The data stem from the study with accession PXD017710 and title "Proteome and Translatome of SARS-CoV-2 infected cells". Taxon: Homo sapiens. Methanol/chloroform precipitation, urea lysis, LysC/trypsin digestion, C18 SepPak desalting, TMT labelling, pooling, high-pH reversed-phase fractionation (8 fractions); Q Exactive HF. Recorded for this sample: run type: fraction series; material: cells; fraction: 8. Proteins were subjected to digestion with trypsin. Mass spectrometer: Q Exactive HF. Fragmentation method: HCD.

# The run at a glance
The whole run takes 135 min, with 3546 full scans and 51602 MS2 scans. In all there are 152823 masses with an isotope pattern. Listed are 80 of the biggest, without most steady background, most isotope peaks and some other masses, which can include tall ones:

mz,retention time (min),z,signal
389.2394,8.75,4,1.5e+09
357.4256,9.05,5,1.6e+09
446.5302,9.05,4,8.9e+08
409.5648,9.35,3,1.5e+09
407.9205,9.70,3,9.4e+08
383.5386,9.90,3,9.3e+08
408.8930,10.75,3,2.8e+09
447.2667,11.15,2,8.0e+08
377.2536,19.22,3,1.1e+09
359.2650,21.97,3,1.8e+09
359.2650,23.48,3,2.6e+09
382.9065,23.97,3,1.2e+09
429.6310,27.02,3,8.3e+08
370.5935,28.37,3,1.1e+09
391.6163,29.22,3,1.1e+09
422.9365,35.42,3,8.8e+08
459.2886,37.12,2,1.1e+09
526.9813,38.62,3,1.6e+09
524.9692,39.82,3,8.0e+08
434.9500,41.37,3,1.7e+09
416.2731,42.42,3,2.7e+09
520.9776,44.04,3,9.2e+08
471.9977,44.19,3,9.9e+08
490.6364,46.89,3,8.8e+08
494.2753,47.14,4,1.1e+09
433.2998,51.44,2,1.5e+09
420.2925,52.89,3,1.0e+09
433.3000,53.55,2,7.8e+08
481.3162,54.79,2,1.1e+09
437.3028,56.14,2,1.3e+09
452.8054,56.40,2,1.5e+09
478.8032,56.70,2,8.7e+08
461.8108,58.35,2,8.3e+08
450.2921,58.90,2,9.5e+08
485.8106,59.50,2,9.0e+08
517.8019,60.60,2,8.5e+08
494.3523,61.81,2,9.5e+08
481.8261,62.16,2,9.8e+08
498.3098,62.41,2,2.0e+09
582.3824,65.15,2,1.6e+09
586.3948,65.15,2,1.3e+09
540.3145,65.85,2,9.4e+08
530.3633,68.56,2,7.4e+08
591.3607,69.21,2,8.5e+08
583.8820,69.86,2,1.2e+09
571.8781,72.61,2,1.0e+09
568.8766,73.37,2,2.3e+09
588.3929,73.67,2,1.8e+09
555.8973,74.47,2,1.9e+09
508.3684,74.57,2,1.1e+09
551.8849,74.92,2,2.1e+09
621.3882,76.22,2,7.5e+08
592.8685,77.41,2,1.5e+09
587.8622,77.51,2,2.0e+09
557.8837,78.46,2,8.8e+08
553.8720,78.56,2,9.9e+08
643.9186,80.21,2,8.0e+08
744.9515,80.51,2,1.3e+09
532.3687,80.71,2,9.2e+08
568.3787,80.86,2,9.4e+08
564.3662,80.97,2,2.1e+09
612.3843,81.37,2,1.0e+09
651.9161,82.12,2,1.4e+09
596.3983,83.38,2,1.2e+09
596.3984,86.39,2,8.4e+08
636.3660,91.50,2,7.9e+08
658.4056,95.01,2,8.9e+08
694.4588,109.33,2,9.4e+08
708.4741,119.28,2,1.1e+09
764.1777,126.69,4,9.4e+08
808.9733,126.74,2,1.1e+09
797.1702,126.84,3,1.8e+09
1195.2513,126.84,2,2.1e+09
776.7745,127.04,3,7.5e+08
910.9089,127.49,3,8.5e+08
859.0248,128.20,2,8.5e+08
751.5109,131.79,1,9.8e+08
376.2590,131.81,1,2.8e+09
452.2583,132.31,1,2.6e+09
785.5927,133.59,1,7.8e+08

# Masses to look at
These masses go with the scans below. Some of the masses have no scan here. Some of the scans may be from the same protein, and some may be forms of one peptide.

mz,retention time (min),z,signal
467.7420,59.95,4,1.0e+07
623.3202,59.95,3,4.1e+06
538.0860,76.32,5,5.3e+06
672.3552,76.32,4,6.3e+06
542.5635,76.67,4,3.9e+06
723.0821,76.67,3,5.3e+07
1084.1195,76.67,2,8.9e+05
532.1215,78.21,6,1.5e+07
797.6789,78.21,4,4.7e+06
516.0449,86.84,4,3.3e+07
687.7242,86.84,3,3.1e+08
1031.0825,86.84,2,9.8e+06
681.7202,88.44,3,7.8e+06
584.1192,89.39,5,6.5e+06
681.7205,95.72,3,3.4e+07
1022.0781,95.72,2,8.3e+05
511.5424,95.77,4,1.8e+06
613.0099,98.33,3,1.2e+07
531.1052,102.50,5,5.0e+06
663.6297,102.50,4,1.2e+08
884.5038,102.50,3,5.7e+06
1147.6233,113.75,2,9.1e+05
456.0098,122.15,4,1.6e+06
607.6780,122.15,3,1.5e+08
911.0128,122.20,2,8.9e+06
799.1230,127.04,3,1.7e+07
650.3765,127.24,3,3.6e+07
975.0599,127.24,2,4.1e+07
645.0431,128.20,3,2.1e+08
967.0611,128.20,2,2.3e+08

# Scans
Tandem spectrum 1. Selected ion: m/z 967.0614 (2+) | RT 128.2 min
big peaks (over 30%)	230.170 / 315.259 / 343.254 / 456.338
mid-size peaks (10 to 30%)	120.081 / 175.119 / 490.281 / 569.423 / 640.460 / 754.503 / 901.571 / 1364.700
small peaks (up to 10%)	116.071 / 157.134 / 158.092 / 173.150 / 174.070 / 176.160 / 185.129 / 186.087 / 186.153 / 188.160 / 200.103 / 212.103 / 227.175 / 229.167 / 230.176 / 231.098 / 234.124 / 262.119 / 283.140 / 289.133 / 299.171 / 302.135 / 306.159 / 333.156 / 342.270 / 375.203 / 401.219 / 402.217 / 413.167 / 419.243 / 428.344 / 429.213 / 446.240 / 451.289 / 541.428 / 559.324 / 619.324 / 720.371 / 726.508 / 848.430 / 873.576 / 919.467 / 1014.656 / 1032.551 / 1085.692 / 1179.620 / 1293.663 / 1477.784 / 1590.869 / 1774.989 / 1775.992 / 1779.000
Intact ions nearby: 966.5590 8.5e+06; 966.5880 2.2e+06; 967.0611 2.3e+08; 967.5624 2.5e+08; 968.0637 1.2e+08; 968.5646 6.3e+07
Annotated peaks: {"175.119": "y1", "306.159": "y2", "419.243": "y3", "490.281": "y4", "619.324": "y5", "720.371": "y6", "848.430": "y7", "919.467": "y8", "1032.551": "y9", "1179.620": "y10", "1293.663": "y11", "1364.700": "y12", "1477.784": "y13", "1590.869": "y14", "343.254": "b1", "456.338": "b2", "569.423": "b3", "640.460": "b4", "754.503": "b5", "901.571": "b6", "1014.656": "b7", "1085.692": "b8", "158.092": "y1-NH3", "289.133": "y2-NH3", "402.217": "y3-NH3", "315.259": "a1", "428.344": "a2", "541.428": "a3", "726.508": "a5", "873.576": "a6", "157.134": "internal LA-CO", "185.129": "internal LA", "186.087": "internal AN", "200.103": "internal AQ", "227.175": "internal LL", "231.098": "internal TE", "234.124": "internal NF-CO", "262.119": "internal NF", "299.171": "internal LAN", "302.135": "internal TEA", "333.156": "internal ANF", "375.203": "internal NFL", "446.240": "internal LANF", "120.081": "imm(F)", "230.170": "tag ion"}
Peptide: [TMT6plex]-ILLANFLAQTEALMR [confident]
From: Glucose-6-phosphate isomerase (GPI, P06744)

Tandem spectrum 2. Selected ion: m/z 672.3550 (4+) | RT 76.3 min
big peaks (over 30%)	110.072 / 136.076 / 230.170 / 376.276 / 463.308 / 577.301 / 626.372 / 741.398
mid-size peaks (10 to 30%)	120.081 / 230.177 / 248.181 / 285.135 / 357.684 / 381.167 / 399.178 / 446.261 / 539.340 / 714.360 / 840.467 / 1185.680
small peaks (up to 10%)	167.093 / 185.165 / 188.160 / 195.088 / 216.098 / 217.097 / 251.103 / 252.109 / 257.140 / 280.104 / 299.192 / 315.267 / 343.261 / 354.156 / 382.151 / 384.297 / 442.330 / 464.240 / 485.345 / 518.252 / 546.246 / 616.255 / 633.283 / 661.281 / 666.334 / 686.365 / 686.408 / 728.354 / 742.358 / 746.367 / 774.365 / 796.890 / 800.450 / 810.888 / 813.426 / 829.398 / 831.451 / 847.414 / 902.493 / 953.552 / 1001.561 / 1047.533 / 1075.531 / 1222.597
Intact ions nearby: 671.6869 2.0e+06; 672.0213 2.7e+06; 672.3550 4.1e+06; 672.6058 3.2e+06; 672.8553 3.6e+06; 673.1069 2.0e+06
Annotated peaks: {"376.276": "y1", "463.308": "y2", "626.372": "y3", "741.398": "y4", "840.467": "y5", "953.552": "y6", "399.178": "b3", "546.246": "b4", "633.283": "b5", "746.367": "b6", "847.414": "b7", "742.358": "b13(2+)", "810.888": "b14(2+)", "1185.680": "y8-H2O", "381.167": "b3-H2O", "382.151": "b3-NH3", "616.255": "b5-NH3", "728.354": "b6-H2O", "829.398": "b7-H2O", "518.252": "a4", "167.093": "internal HG-CO", "195.088": "internal HG", "216.098": "internal NT", "251.103": "internal YS", "252.109": "internal NH", "257.140": "internal HF-CO", "285.135": "internal HF", "110.072": "imm(H)", "120.081": "imm(F)", "136.076": "imm(Y)", "230.170": "tag ion"}
Peptide: FNHFSLTLNTNHGHILVDYSK[TMT6plex] [confident]
From: Glucose-6-phosphate isomerase (GPI, P06744)

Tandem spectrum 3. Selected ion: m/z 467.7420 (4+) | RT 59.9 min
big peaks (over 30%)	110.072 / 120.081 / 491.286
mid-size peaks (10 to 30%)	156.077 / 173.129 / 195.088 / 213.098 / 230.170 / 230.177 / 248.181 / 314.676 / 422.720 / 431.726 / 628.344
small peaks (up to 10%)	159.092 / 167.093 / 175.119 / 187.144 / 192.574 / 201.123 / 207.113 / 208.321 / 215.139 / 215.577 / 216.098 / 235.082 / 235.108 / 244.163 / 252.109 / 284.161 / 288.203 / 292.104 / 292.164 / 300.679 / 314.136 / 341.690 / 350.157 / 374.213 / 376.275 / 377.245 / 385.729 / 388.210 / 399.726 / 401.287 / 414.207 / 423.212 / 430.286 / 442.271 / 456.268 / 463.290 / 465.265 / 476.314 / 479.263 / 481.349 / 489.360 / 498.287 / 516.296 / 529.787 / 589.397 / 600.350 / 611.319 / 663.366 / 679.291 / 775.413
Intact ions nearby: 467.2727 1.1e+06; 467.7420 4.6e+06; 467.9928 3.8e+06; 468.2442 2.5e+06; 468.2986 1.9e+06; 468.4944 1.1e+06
Annotated peaks: {"156.077": "y1", "213.098": "y2", "350.157": "y3", "679.291": "y6", "414.207": "y11(3+)", "377.245": "b1", "491.286": "b2", "628.344": "b3", "314.676": "b3(2+)", "775.413": "b4", "388.210": "b4(2+)", "431.726": "b5(2+)", "195.088": "y2-H2O", "611.319": "b3-NH3", "422.720": "b5-H2O(2+)", "423.212": "b5-NH3(2+)", "479.263": "b6-H2O(2+)", "529.787": "b7-H2O(2+)", "463.290": "a2", "600.350": "a3", "173.129": "internal SL-CO", "187.144": "internal LT-CO", "201.123": "internal SL", "207.113": "internal FS-CO", "215.139": "internal LT", "216.098": "internal NT", "235.108": "internal FS", "252.109": "internal NH", "442.271": "internal LTLN", "110.072": "imm(H)", "120.081": "imm(F)", "230.170": "tag ion"}
Peptide: [TMT6plex]-FNHFSLTLNTNHGH [confident]
From: Glucose-6-phosphate isomerase (GPI, P06744)

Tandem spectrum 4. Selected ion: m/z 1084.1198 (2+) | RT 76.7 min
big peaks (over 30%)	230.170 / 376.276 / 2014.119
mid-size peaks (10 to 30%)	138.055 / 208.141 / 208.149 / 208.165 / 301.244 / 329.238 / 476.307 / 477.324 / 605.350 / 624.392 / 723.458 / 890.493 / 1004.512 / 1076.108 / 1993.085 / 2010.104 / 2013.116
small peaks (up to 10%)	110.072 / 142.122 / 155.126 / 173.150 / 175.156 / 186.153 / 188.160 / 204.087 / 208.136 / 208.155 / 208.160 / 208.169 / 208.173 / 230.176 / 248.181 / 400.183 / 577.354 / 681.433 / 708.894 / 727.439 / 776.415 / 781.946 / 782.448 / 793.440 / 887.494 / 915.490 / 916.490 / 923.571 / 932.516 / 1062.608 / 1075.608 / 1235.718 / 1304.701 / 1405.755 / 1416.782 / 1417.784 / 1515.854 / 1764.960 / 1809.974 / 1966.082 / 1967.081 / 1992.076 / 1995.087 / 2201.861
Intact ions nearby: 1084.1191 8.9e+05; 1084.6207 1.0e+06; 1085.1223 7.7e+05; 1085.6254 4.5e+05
Annotated peaks: {"376.276": "y1", "477.324": "y2", "624.392": "y3", "723.458": "y4", "923.571": "y6", "1235.718": "y9", "781.946": "y12(2+)", "329.238": "b1", "476.307": "b2", "605.350": "b3", "776.415": "b5", "932.516": "b6", "915.490": "b6-NH3", "301.244": "a1", "577.354": "a3", "1075.608": "prec-NH3(2+)", "400.183": "internal PTNS", "230.170": "tag ion", "782.448": "y12(2+) 13C", "1076.108": "prec-NH3(2+) 13C"}
Peptide: [TMT6plex]-VFEGNRPTNSIVFTK[TMT6plex] [confident]
From: Glucose-6-phosphate isomerase (GPI, P06744)

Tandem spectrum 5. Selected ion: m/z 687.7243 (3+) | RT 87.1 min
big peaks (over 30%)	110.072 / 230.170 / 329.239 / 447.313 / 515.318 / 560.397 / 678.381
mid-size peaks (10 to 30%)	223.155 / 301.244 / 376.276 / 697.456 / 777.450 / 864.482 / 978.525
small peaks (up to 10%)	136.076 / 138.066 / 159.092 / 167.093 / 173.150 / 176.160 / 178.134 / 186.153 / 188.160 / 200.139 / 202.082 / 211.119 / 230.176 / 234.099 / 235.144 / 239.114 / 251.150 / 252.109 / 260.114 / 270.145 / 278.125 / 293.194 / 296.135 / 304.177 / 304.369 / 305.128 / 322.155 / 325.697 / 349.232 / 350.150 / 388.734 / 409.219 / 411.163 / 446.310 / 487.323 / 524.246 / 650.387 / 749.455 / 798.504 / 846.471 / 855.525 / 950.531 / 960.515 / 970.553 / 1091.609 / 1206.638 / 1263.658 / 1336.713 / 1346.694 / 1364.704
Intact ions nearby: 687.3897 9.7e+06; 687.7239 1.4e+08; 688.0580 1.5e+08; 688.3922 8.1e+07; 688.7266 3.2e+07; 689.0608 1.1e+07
Annotated peaks: {"376.276": "y1", "447.313": "y2", "560.397": "y3", "697.456": "y4", "349.232": "y4(2+)", "798.504": "y5", "855.525": "y6", "970.553": "y7", "329.239": "b1", "515.318": "b2", "678.381": "b3", "777.450": "b4", "864.482": "b5", "978.525": "b6", "1091.609": "b7", "1206.638": "b8", "1263.658": "b9", "1364.704": "b10", "846.471": "b5-H2O", "960.515": "b6-H2O", "1346.694": "b10-H2O", "301.244": "a1", "487.323": "a2", "650.387": "a3", "749.455": "a4", "950.531": "a6", "1336.713": "a10", "202.082": "internal SN", "211.119": "internal TH-CO", "223.155": "internal HI-CO", "239.114": "internal TH", "251.150": "internal HI", "278.125": "internal GTH-H2O", "296.135": "internal GTH", "322.155": "internal WY-CO", "350.150": "internal WY", "409.219": "internal GTHI", "411.163": "internal DGTH", "110.072": "imm(H)", "136.076": "imm(Y)", "159.092": "imm(W)", "230.170": "tag ion"}
Peptide: [TMT6plex]-VWYVSNIDGTHIAK[TMT6plex] [confident]
From: Glucose-6-phosphate isomerase (GPI, P06744)

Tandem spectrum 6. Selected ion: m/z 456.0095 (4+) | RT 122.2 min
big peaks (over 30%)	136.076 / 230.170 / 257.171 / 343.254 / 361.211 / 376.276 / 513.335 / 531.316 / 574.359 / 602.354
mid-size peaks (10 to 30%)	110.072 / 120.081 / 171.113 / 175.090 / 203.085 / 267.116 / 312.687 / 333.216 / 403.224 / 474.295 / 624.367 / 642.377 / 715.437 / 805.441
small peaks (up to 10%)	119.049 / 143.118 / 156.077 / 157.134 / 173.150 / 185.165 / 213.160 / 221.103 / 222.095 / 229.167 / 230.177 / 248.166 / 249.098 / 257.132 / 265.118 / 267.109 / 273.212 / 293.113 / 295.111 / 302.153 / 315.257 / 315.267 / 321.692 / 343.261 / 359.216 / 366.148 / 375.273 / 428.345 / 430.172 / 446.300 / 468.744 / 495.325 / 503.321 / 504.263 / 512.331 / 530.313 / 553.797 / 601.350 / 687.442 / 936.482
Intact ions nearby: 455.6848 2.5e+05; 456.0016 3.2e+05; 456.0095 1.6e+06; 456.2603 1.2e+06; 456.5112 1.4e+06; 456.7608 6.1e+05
Annotated peaks: {"376.276": "y1", "513.335": "y2", "257.171": "y2(2+)", "642.377": "y3", "321.692": "y3(2+)", "805.441": "y4", "403.224": "y4(2+)", "936.482": "y5", "468.744": "y5(2+)", "504.263": "y6(2+)", "553.797": "y7(2+)", "361.211": "b1", "474.295": "b2", "531.316": "b3", "602.354": "b4", "715.437": "b5", "495.325": "y2-H2O", "624.367": "y3-H2O", "312.687": "y3-H2O(2+)", "333.216": "a1", "446.300": "a2", "503.321": "a3", "574.359": "a4", "687.442": "a5", "143.118": "internal LG-CO", "171.113": "internal LG", "175.090": "internal AM-CO", "185.165": "internal LV-CO", "203.085": "internal AM", "213.160": "internal LV", "249.098": "internal EH-H2O", "265.118": "internal YE-CO", "267.109": "internal EH", "267.116": "internal MY-CO", "293.113": "internal YE", "295.111": "internal MY", "302.153": "internal VAM", "366.148": "internal AMY", "430.172": "internal YEH", "110.072": "imm(H)", "136.076": "imm(Y)", "230.170": "tag ion"}
Peptide: [TMT6plex]-MLGALVAMYEHK[TMT6plex] [confident]
From: Glucose-6-phosphate isomerase (GPI, P06744)

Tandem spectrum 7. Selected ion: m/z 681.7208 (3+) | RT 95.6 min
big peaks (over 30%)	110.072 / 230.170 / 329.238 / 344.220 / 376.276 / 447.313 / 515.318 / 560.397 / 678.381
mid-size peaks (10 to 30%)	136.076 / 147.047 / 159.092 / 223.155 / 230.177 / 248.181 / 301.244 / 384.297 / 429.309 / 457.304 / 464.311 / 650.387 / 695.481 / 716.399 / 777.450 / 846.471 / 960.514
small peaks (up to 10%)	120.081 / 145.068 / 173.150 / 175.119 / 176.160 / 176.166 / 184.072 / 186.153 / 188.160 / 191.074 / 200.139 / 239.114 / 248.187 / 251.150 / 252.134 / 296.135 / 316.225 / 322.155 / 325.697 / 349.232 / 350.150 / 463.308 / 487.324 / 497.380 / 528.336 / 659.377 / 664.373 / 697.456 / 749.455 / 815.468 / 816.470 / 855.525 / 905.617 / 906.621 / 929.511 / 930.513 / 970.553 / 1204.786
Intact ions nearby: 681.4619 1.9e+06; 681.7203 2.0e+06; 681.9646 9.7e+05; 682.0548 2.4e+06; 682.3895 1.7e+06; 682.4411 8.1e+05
Compared with scan 5, this peptide measures about 18.01 Da lighter. Recurring here: scan 5's b4, y1, y2, y3, y4, y4(2+), y6 and y7. Moved by the same mass: scan 5's b5 to 846.471, b6 to 960.514.
Annotated peaks: {"376.276": "y1", "447.313": "y2", "560.397": "y3", "697.456": "y4", "349.232": "y4(2+)", "855.525": "y6", "970.553": "y7", "329.238": "b1", "515.318": "b2", "678.381": "b3", "777.450": "b4", "846.471": "b5", "960.514": "b6", "301.244": "a1", "487.324": "a2", "650.387": "a3", "749.455": "a4", "184.072": "internal S[Dehydrated]N", "223.155": "internal HI-CO", "239.114": "internal TH", "251.150": "internal HI", "296.135": "internal GTH", "322.155": "internal WY-CO", "350.150": "internal WY", "110.072": "imm(H)", "136.076": "imm(Y)", "159.092": "imm(W)", "230.170": "tag ion"}
Peptide: [TMT6plex]-VWYVS[Dehydrated]NIDGTHIAK[TMT6plex] [probable]
From: Glucose-6-phosphate isomerase (GPI, P06744)

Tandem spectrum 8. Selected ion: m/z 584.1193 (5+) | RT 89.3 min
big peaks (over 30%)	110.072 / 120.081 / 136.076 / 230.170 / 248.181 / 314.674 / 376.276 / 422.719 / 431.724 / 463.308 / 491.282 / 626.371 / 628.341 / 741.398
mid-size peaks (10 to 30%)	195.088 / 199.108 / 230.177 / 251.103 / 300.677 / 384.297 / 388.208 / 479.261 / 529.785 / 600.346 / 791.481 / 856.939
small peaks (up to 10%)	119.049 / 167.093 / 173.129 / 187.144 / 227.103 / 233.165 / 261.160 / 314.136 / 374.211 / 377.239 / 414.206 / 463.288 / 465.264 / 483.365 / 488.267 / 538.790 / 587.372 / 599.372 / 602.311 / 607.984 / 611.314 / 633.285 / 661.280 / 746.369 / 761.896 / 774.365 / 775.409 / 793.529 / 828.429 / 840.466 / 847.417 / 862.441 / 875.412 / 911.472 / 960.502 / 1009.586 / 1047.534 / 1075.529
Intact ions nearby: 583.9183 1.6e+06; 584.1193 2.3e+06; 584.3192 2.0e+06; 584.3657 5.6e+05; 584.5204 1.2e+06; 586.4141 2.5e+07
Annotated peaks: {"376.276": "y1", "463.308": "y2", "626.371": "y3", "741.398": "y4", "840.466": "y5", "377.239": "b1", "491.282": "b2", "628.341": "b3", "314.674": "b3(2+)", "775.409": "b4", "388.208": "b4(2+)", "862.441": "b5", "431.724": "b5(2+)", "488.267": "b6(2+)", "538.790": "b7(2+)", "828.429": "b12(2+)", "856.939": "b13(2+)", "611.314": "b3-NH3", "422.719": "b5-H2O(2+)", "479.261": "b6-H2O(2+)", "529.785": "b7-H2O(2+)", "463.288": "a2", "600.346": "a3", "167.093": "internal HG-CO", "195.088": "internal HG", "251.103": "internal YS", "110.072": "imm(H)", "120.081": "imm(F)", "136.076": "imm(Y)", "230.170": "tag ion"}
Peptide: [TMT6plex]-FNHFSLTLNTNHGHILVDYSK[TMT6plex] at M+1 [confident]
From: Glucose-6-phosphate isomerase (GPI, P06744)

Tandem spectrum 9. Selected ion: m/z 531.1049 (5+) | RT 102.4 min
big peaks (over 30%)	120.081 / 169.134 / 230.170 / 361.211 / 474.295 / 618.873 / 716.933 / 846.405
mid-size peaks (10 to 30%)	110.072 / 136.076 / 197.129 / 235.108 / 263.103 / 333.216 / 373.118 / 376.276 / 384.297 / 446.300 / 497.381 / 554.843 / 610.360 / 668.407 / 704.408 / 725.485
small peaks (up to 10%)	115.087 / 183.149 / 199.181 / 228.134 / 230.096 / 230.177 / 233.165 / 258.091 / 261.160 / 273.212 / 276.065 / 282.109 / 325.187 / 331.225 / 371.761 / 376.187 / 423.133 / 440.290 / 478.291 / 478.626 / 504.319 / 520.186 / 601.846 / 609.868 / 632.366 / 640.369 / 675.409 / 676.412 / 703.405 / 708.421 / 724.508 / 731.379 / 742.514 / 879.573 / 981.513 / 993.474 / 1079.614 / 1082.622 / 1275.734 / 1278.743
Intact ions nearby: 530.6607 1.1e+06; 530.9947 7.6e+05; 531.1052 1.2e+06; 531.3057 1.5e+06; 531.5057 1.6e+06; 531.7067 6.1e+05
Annotated peaks: {"376.276": "y1", "742.514": "y4", "371.761": "y4(2+)", "879.573": "y5", "440.290": "y5(2+)", "504.319": "y6(2+)", "554.843": "y7(2+)", "618.873": "y8(2+)", "668.407": "y9(2+)", "716.933": "y10(2+)", "478.291": "y10(3+)", "361.211": "b1", "474.295": "b2", "731.379": "b4", "846.405": "b5", "993.474": "b6", "724.508": "y4-H2O", "725.485": "y4-NH3", "609.868": "y8-H2O(2+)", "610.360": "y8-NH3(2+)", "708.421": "y10-NH3(2+)", "333.216": "a1", "446.300": "a2", "169.134": "internal PV-CO", "197.129": "internal PV", "228.134": "internal VQ", "230.096": "internal PC[Carbamidomethyl]-CO", "233.165": "internal FL-CO", "235.108": "internal DF-CO", "258.091": "internal PC[Carbamidomethyl]", "261.160": "internal FL", "263.103": "internal DF", "276.065": "internal C[Carbamidomethyl]D", "325.187": "internal PVQ", "373.118": "internal PC[Carbamidomethyl]D", "376.187": "internal DFL", "423.133": "internal C[Carbamidomethyl]DF", "520.186": "internal PC[Carbamidomethyl]DF", "110.072": "imm(H)", "120.081": "imm(F)", "230.170": "tag ion", "478.626": "y10(3+) 13C"}
Peptide: [TMT6plex]-MIPC[Carbamidomethyl]DFLIPVQTQHPIRK[TMT6plex] [confident]
From: Glucose-6-phosphate isomerase (GPI, P06744)

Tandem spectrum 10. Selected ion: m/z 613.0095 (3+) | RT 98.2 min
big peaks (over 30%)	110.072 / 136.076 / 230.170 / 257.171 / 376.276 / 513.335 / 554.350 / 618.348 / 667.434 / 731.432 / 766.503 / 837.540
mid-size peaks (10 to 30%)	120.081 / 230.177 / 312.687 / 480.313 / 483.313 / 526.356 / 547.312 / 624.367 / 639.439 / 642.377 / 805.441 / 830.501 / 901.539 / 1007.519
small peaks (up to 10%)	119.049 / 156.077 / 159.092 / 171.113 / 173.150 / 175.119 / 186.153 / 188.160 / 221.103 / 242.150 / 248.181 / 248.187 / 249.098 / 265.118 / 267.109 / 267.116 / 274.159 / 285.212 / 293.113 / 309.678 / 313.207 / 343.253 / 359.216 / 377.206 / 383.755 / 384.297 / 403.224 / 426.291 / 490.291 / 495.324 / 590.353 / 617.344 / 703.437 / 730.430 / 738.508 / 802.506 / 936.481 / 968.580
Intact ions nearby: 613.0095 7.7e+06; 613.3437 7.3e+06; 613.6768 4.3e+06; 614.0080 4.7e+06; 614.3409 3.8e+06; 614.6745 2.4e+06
Relative to scan 6, the neutral mass is about 16.00 Da heavier. Recurring here: scan 6's y1, y2, y2(2+), y3, y4, y4(2+) and y5. Moved by the same mass: that scan's b1 to 377.206, b2 to 490.291, b3 to 547.312, b4 to 618.348, b5 to 731.432.
Annotated peaks: {"376.276": "y1", "513.335": "y2", "257.171": "y2(2+)", "642.377": "y3", "805.441": "y4", "403.224": "y4(2+)", "936.481": "y5", "1007.519": "y6", "377.206": "b1", "490.291": "b2", "547.312": "b3", "618.348": "b4", "731.432": "b5", "830.501": "b6", "901.539": "b7", "495.324": "y2-H2O", "624.367": "y3-H2O", "312.687": "y3-H2O(2+)", "426.291": "b2-CH4SO", "483.313": "b3-CH4SO", "554.350": "b4-CH4SO", "667.434": "b5-CH4SO", "766.503": "b6-CH4SO", "837.540": "b7-CH4SO", "968.580": "b8-CH4SO", "590.353": "a4", "703.437": "a5", "802.506": "a6", "171.113": "internal LG", "242.150": "internal LGA", "249.098": "internal EH-H2O", "265.118": "internal YE-CO", "267.109": "internal EH", "293.113": "internal YE", "110.072": "imm(H)", "136.076": "imm(Y)", "230.170": "tag ion"}
Peptide: [TMT6plex]-M[Oxidation]LGALVAMYEHK[TMT6plex] [confident]
From: Glucose-6-phosphate isomerase (GPI, P06744)

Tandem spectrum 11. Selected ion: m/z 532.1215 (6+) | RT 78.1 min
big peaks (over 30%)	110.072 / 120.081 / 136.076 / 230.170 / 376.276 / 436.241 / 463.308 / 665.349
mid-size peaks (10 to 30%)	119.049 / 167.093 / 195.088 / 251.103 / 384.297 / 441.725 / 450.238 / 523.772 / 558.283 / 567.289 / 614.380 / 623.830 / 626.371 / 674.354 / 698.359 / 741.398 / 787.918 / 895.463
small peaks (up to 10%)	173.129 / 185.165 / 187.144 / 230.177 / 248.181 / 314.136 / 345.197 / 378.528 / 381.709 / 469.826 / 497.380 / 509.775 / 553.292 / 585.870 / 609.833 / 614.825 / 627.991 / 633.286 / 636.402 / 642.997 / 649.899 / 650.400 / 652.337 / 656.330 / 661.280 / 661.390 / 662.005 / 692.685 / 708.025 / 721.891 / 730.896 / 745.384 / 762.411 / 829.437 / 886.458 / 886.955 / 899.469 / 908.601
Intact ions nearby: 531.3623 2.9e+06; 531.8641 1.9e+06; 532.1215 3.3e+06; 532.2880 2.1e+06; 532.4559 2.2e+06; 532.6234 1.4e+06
Annotated peaks: {"376.276": "y1", "463.308": "y2", "626.371": "y3", "741.398": "y4", "345.197": "b1", "762.411": "b4", "381.709": "b4(2+)", "899.469": "b5", "450.238": "b5(2+)", "523.772": "b6(2+)", "567.289": "b7(2+)", "378.528": "b7(3+)", "623.830": "b8(2+)", "674.354": "b9(2+)", "730.896": "b10(2+)", "787.918": "b11(2+)", "895.463": "b13(2+)", "642.997": "b14(3+)", "662.005": "b15(3+)", "745.384": "b17(3+)", "441.725": "b5-NH3(2+)", "558.283": "b7-H2O(2+)", "614.825": "b8-H2O(2+)", "665.349": "b9-H2O(2+)", "721.891": "b10-H2O(2+)", "829.437": "b12-H2O(2+)", "886.458": "b13-H2O(2+)", "886.955": "b13-NH3(2+)", "167.093": "internal HG-CO", "195.088": "internal HG", "251.103": "internal YS", "110.072": "imm(H)", "120.081": "imm(F)", "136.076": "imm(Y)", "230.170": "tag ion"}
Peptide: [TMT6plex]-DRFNHFSLTLNTNHGHILVDYSK[TMT6plex] at M+1 [confident]
From: Glucose-6-phosphate isomerase (GPI, P06744)

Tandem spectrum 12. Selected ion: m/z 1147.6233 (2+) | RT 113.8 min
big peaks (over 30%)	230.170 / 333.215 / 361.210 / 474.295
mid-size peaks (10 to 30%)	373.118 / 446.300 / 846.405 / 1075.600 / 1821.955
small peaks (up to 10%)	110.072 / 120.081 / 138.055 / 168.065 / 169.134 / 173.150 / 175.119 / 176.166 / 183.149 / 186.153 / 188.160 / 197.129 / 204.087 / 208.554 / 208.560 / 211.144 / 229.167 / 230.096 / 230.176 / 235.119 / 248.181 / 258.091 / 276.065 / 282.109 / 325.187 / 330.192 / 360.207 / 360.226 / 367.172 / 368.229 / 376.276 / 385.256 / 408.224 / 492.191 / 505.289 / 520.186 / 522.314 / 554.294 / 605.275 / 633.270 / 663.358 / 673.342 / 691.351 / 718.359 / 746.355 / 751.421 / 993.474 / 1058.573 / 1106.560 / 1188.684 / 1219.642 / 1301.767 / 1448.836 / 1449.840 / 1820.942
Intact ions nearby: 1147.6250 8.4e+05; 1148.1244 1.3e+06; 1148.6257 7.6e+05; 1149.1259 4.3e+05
Relative to scan 9, this peptide measures about 357.26 Da lighter. Shared peaks include that scan's b1, b2, b5 and b6. Shifted by that mass: that scan's y4 to 385.256 (y3 here), y5 to 522.314 (y4 here).
Annotated peaks: {"175.119": "y1", "385.256": "y3", "522.314": "y4", "751.421": "y6", "1075.600": "y9", "1188.684": "y10", "1301.767": "y11", "1448.836": "y12", "1820.942": "y15", "361.210": "b1", "474.295": "b2", "846.405": "b5", "993.474": "b6", "1106.560": "b7", "1219.642": "b8", "368.229": "y3-NH3", "505.289": "y4-NH3", "1058.573": "y9-NH3", "333.215": "a1", "446.300": "a2", "169.134": "internal PV-CO", "183.149": "internal IP-CO", "197.129": "internal PV", "211.144": "internal IP", "230.096": "internal PC[Carbamidomethyl]-CO", "235.119": "internal HP", "258.091": "internal PC[Carbamidomethyl]", "276.065": "internal C[Carbamidomethyl]D", "325.187": "internal PVQ", "367.172": "internal TQH", "373.118": "internal PC[Carbamidomethyl]D", "520.186": "internal PC[Carbamidomethyl]DF", "554.294": "internal PVQTQ", "633.270": "internal PC[Carbamidomethyl]DFL", "691.351": "internal PVQTQH", "746.355": "internal PC[Carbamidomethyl]DFLI", "110.072": "imm(H)", "120.081": "imm(F)", "230.170": "tag ion", "1449.840": "y12 13C", "1821.955": "y15 13C"}
Peptide: [TMT6plex]-MIPC[Carbamidomethyl]DFLIPVQTQHPIR [confident]
From: Glucose-6-phosphate isomerase (GPI, P06744)

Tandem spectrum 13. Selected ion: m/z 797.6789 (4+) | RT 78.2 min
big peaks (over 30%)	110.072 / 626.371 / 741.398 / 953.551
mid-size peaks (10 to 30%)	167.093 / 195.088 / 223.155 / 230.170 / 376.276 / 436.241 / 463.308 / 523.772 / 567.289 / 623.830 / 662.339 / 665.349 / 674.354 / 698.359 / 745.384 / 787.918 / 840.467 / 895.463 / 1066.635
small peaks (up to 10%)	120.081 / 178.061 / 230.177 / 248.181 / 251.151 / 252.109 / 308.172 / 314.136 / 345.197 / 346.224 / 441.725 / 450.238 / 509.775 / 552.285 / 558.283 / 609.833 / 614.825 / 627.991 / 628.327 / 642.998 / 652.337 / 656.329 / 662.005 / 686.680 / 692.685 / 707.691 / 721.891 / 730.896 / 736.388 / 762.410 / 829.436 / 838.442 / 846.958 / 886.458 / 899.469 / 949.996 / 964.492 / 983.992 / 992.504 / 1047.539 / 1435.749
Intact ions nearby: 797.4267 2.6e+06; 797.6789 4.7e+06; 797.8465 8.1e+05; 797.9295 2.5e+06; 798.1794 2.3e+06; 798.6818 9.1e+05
Annotated peaks: {"376.276": "y1", "463.308": "y2", "626.371": "y3", "741.398": "y4", "840.467": "y5", "953.551": "y6", "1066.635": "y7", "345.197": "b1", "251.151": "b2(2+)", "762.410": "b4", "899.469": "b5", "450.238": "b5(2+)", "523.772": "b6(2+)", "567.289": "b7(2+)", "623.830": "b8(2+)", "674.354": "b9(2+)", "730.896": "b10(2+)", "787.918": "b11(2+)", "838.442": "b12(2+)", "895.463": "b13(2+)", "642.998": "b14(3+)", "992.504": "b15(2+)", "662.005": "b15(3+)", "707.691": "b16(3+)", "745.384": "b17(3+)", "223.155": "y2-H2O(2+)", "441.725": "b5-NH3(2+)", "558.283": "b7-H2O(2+)", "614.825": "b8-H2O(2+)", "665.349": "b9-H2O(2+)", "721.891": "b10-H2O(2+)", "829.436": "b12-H2O(2+)", "886.458": "b13-H2O(2+)", "983.992": "b15-NH3(2+)", "167.093": "internal HG-CO", "195.088": "internal HG", "252.109": "internal NH", "308.172": "internal GHI", "110.072": "imm(H)", "120.081": "imm(F)", "230.170": "tag ion", "662.339": "b15(3+) 13C"}
Peptide: [TMT6plex]-DRFNHFSLTLNTNHGHILVDYSK[TMT6plex] at M+1 [confident]
From: Glucose-6-phosphate isomerase (GPI, P06744)

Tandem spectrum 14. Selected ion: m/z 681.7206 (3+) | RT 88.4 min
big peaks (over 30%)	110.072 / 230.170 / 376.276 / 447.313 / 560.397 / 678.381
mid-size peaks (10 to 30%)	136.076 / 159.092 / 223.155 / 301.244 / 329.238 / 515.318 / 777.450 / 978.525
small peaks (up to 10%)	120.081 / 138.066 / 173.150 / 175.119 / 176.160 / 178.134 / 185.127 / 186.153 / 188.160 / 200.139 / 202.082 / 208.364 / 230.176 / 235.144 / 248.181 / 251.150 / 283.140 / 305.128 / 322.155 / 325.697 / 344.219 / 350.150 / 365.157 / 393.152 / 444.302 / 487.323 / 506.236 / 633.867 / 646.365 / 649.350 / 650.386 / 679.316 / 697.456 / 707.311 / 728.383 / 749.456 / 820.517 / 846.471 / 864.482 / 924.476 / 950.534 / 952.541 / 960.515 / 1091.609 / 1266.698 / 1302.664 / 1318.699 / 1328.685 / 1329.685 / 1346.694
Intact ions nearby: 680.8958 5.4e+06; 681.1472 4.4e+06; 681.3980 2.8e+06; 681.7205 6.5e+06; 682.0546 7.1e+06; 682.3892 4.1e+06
Same precursor as scan 7, but 7 min earlier. A modification may sit on another residue here, which would move the fragments between the two sites. Shared peaks include scan 7's b1, b2, b3, b4, y1, y2, y3 and y4.
Annotated peaks: {"376.276": "y1", "447.313": "y2", "560.397": "y3", "697.456": "y4", "952.541": "y7", "1266.698": "y10", "329.238": "b1", "515.318": "b2", "678.381": "b3", "777.450": "b4", "864.482": "b5", "978.525": "b6", "1091.609": "b7", "1346.694": "b10", "846.471": "b5-H2O", "960.515": "b6-H2O", "1328.685": "b10-H2O", "301.244": "a1", "487.323": "a2", "650.386": "a3", "749.456": "a4", "950.534": "a6", "1318.699": "a10", "185.127": "internal IA", "202.082": "internal SN", "223.155": "internal HI-CO", "251.150": "internal HI", "322.155": "internal WY-CO", "350.150": "internal WY", "393.152": "internal DGT[Dehydrated]H", "110.072": "imm(H)", "136.076": "imm(Y)", "159.092": "imm(W)", "230.170": "tag ion", "1329.685": "b10-H2O 13C"}
Peptide: [TMT6plex]-VWYVSNIDGT[Dehydrated]HIAK[TMT6plex] [likely]; or [TMT6plex]-VWYVSNID[Dehydrated]GTHIAK[TMT6plex] [unlikely]
From: Glucose-6-phosphate isomerase (GPI, P06744)

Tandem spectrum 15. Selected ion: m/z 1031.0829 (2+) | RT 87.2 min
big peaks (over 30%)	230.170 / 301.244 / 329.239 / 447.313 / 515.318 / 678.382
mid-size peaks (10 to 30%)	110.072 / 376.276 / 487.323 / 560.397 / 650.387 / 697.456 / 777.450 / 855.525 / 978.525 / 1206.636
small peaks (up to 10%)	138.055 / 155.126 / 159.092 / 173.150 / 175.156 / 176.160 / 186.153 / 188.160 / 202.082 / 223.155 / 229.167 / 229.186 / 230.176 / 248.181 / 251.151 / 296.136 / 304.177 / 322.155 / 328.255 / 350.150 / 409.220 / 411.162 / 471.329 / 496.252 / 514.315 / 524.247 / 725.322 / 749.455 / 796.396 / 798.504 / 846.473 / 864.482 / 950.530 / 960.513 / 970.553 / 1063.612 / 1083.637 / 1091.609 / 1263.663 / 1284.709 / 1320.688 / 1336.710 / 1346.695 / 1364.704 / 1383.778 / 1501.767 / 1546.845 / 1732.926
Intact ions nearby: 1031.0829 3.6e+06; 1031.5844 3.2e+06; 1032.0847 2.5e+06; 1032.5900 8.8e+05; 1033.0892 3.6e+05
Same neutral mass as scan 5, at another charge and at about the same time. Recurring here: scan 5's b10, y1, y2, y3, y4, y5, y6 and y7.
Annotated peaks: {"376.276": "y1", "447.313": "y2", "560.397": "y3", "697.456": "y4", "798.504": "y5", "855.525": "y6", "970.553": "y7", "1083.637": "y8", "1284.709": "y10", "1383.778": "y11", "1546.845": "y12", "1732.926": "y13", "329.239": "b1", "515.318": "b2", "678.382": "b3", "777.450": "b4", "864.482": "b5", "978.525": "b6", "1091.609": "b7", "1206.636": "b8", "1263.663": "b9", "1364.704": "b10", "1501.767": "b11", "846.473": "b5-H2O", "960.513": "b6-H2O", "1346.695": "b10-H2O", "301.244": "a1", "487.323": "a2", "650.387": "a3", "749.455": "a4", "950.530": "a6", "1063.612": "a7", "1336.710": "a10", "202.082": "internal SN", "223.155": "internal HI-CO", "251.151": "internal HI", "296.136": "internal GTH", "322.155": "internal WY-CO", "350.150": "internal WY", "409.220": "internal GTHI", "411.162": "internal DGTH", "110.072": "imm(H)", "159.092": "imm(W)", "230.170": "tag ion"}
Peptide: [TMT6plex]-VWYVSNIDGTHIAK[TMT6plex] [confident]
From: Glucose-6-phosphate isomerase (GPI, P06744)

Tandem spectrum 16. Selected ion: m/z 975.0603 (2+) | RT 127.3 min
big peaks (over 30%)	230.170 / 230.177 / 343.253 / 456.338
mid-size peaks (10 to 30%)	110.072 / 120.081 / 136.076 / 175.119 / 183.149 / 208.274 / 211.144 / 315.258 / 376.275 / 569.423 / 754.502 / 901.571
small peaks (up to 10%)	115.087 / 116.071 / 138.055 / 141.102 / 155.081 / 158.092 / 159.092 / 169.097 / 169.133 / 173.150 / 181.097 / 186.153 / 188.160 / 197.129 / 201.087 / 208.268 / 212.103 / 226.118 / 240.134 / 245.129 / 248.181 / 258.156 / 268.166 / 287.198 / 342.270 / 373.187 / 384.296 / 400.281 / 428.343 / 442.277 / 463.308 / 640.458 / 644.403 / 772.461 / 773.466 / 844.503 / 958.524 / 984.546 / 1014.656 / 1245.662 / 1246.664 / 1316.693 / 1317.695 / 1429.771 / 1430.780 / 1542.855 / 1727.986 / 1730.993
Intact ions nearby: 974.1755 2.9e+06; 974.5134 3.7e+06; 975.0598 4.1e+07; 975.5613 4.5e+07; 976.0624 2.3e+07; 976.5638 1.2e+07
Against scan 1, the neutral mass is about 16.00 Da heavier. Shared peaks include scan 1's b1, b2, b3, b4, b5, b6, b7 and y1.
Annotated peaks: {"175.119": "y1", "343.253": "b1", "456.338": "b2", "569.423": "b3", "640.458": "b4", "754.502": "b5", "901.571": "b6", "1014.656": "b7", "158.092": "y1-NH3", "258.156": "y2-CH4SO", "442.277": "y4-CH4SO", "984.546": "y9-CH4SO", "1245.662": "y11-CH4SO", "1316.693": "y12-CH4SO", "1429.771": "y13-CH4SO", "1542.855": "y14-CH4SO", "315.258": "a1", "428.343": "a2", "120.081": "imm(F)", "230.170": "tag ion", "1246.664": "y11-CH4SO 13C", "1317.695": "y12-CH4SO 13C"}
Peptide: [TMT6plex]-ILLANFLAQTEALM[Oxidation]R [confident]
From: Glucose-6-phosphate isomerase (GPI, P06744)

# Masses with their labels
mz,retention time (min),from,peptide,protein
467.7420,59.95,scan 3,[TMT6plex]-FNHFSLTLNTNHGH,GPI
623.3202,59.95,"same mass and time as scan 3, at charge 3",[TMT6plex]-FNHFSLTLNTNHGH,GPI
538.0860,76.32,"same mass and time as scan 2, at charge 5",FNHFSLTLNTNHGHILVDYSK[TMT6plex],GPI
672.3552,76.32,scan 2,FNHFSLTLNTNHGHILVDYSK[TMT6plex],GPI
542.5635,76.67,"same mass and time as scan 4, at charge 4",[TMT6plex]-VFEGNRPTNSIVFTK[TMT6plex],GPI
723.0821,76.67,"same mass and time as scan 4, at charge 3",[TMT6plex]-VFEGNRPTNSIVFTK[TMT6plex],GPI
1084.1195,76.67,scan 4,[TMT6plex]-VFEGNRPTNSIVFTK[TMT6plex],GPI
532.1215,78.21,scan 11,[TMT6plex]-DRFNHFSLTLNTNHGHILVDYSK[TMT6plex] at M+1,GPI
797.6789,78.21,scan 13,[TMT6plex]-DRFNHFSLTLNTNHGHILVDYSK[TMT6plex] at M+1,GPI
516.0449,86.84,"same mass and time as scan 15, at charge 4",[TMT6plex]-VWYVSNIDGTHIAK[TMT6plex],GPI
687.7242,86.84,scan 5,[TMT6plex]-VWYVSNIDGTHIAK[TMT6plex],GPI
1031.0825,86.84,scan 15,[TMT6plex]-VWYVSNIDGTHIAK[TMT6plex],GPI
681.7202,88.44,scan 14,[TMT6plex]-VWYVSNIDGT[Dehydrated]HIAK[TMT6plex] (site uncertain),GPI
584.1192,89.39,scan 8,[TMT6plex]-FNHFSLTLNTNHGHILVDYSK[TMT6plex] at M+1,GPI
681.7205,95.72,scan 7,[TMT6plex]-VWYVS[Dehydrated]NIDGTHIAK[TMT6plex],GPI
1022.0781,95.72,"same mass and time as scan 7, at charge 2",[TMT6plex]-VWYVS[Dehydrated]NIDGTHIAK[TMT6plex],GPI
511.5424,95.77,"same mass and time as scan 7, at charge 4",[TMT6plex]-VWYVS[Dehydrated]NIDGTHIAK[TMT6plex],GPI
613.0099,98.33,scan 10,[TMT6plex]-M[Oxidation]LGALVAMYEHK[TMT6plex],GPI
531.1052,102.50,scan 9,[TMT6plex]-MIPC[Carbamidomethyl]DFLIPVQTQHPIRK[TMT6plex],GPI
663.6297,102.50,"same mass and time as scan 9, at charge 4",[TMT6plex]-MIPC[Carbamidomethyl]DFLIPVQTQHPIRK[TMT6plex],GPI
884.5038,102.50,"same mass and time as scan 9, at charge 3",[TMT6plex]-MIPC[Carbamidomethyl]DFLIPVQTQHPIRK[TMT6plex],GPI
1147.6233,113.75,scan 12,[TMT6plex]-MIPC[Carbamidomethyl]DFLIPVQTQHPIR,GPI
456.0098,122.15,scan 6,[TMT6plex]-MLGALVAMYEHK[TMT6plex],GPI
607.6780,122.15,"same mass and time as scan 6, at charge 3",[TMT6plex]-MLGALVAMYEHK[TMT6plex],GPI
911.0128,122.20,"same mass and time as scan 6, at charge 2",[TMT6plex]-MLGALVAMYEHK[TMT6plex],GPI
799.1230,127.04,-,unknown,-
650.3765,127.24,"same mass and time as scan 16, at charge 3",[TMT6plex]-ILLANFLAQTEALM[Oxidation]R,GPI
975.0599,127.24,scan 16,[TMT6plex]-ILLANFLAQTEALM[Oxidation]R,GPI
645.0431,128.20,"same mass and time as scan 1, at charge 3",[TMT6plex]-ILLANFLAQTEALMR,GPI
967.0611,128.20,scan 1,[TMT6plex]-ILLANFLAQTEALMR,GPI

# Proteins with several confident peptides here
- Scans 1, 2, 3, 4, 5, 6, 7, 8, 9, 10, 11, 12, 13, 14, 15 and 16: 9 peptides of Glucose-6-phosphate isomerase (GPI, P06744). These scans cover residues 35-57, 181-194, 401-418, 424-438, 467-481 and 486-497 of its 558 residues.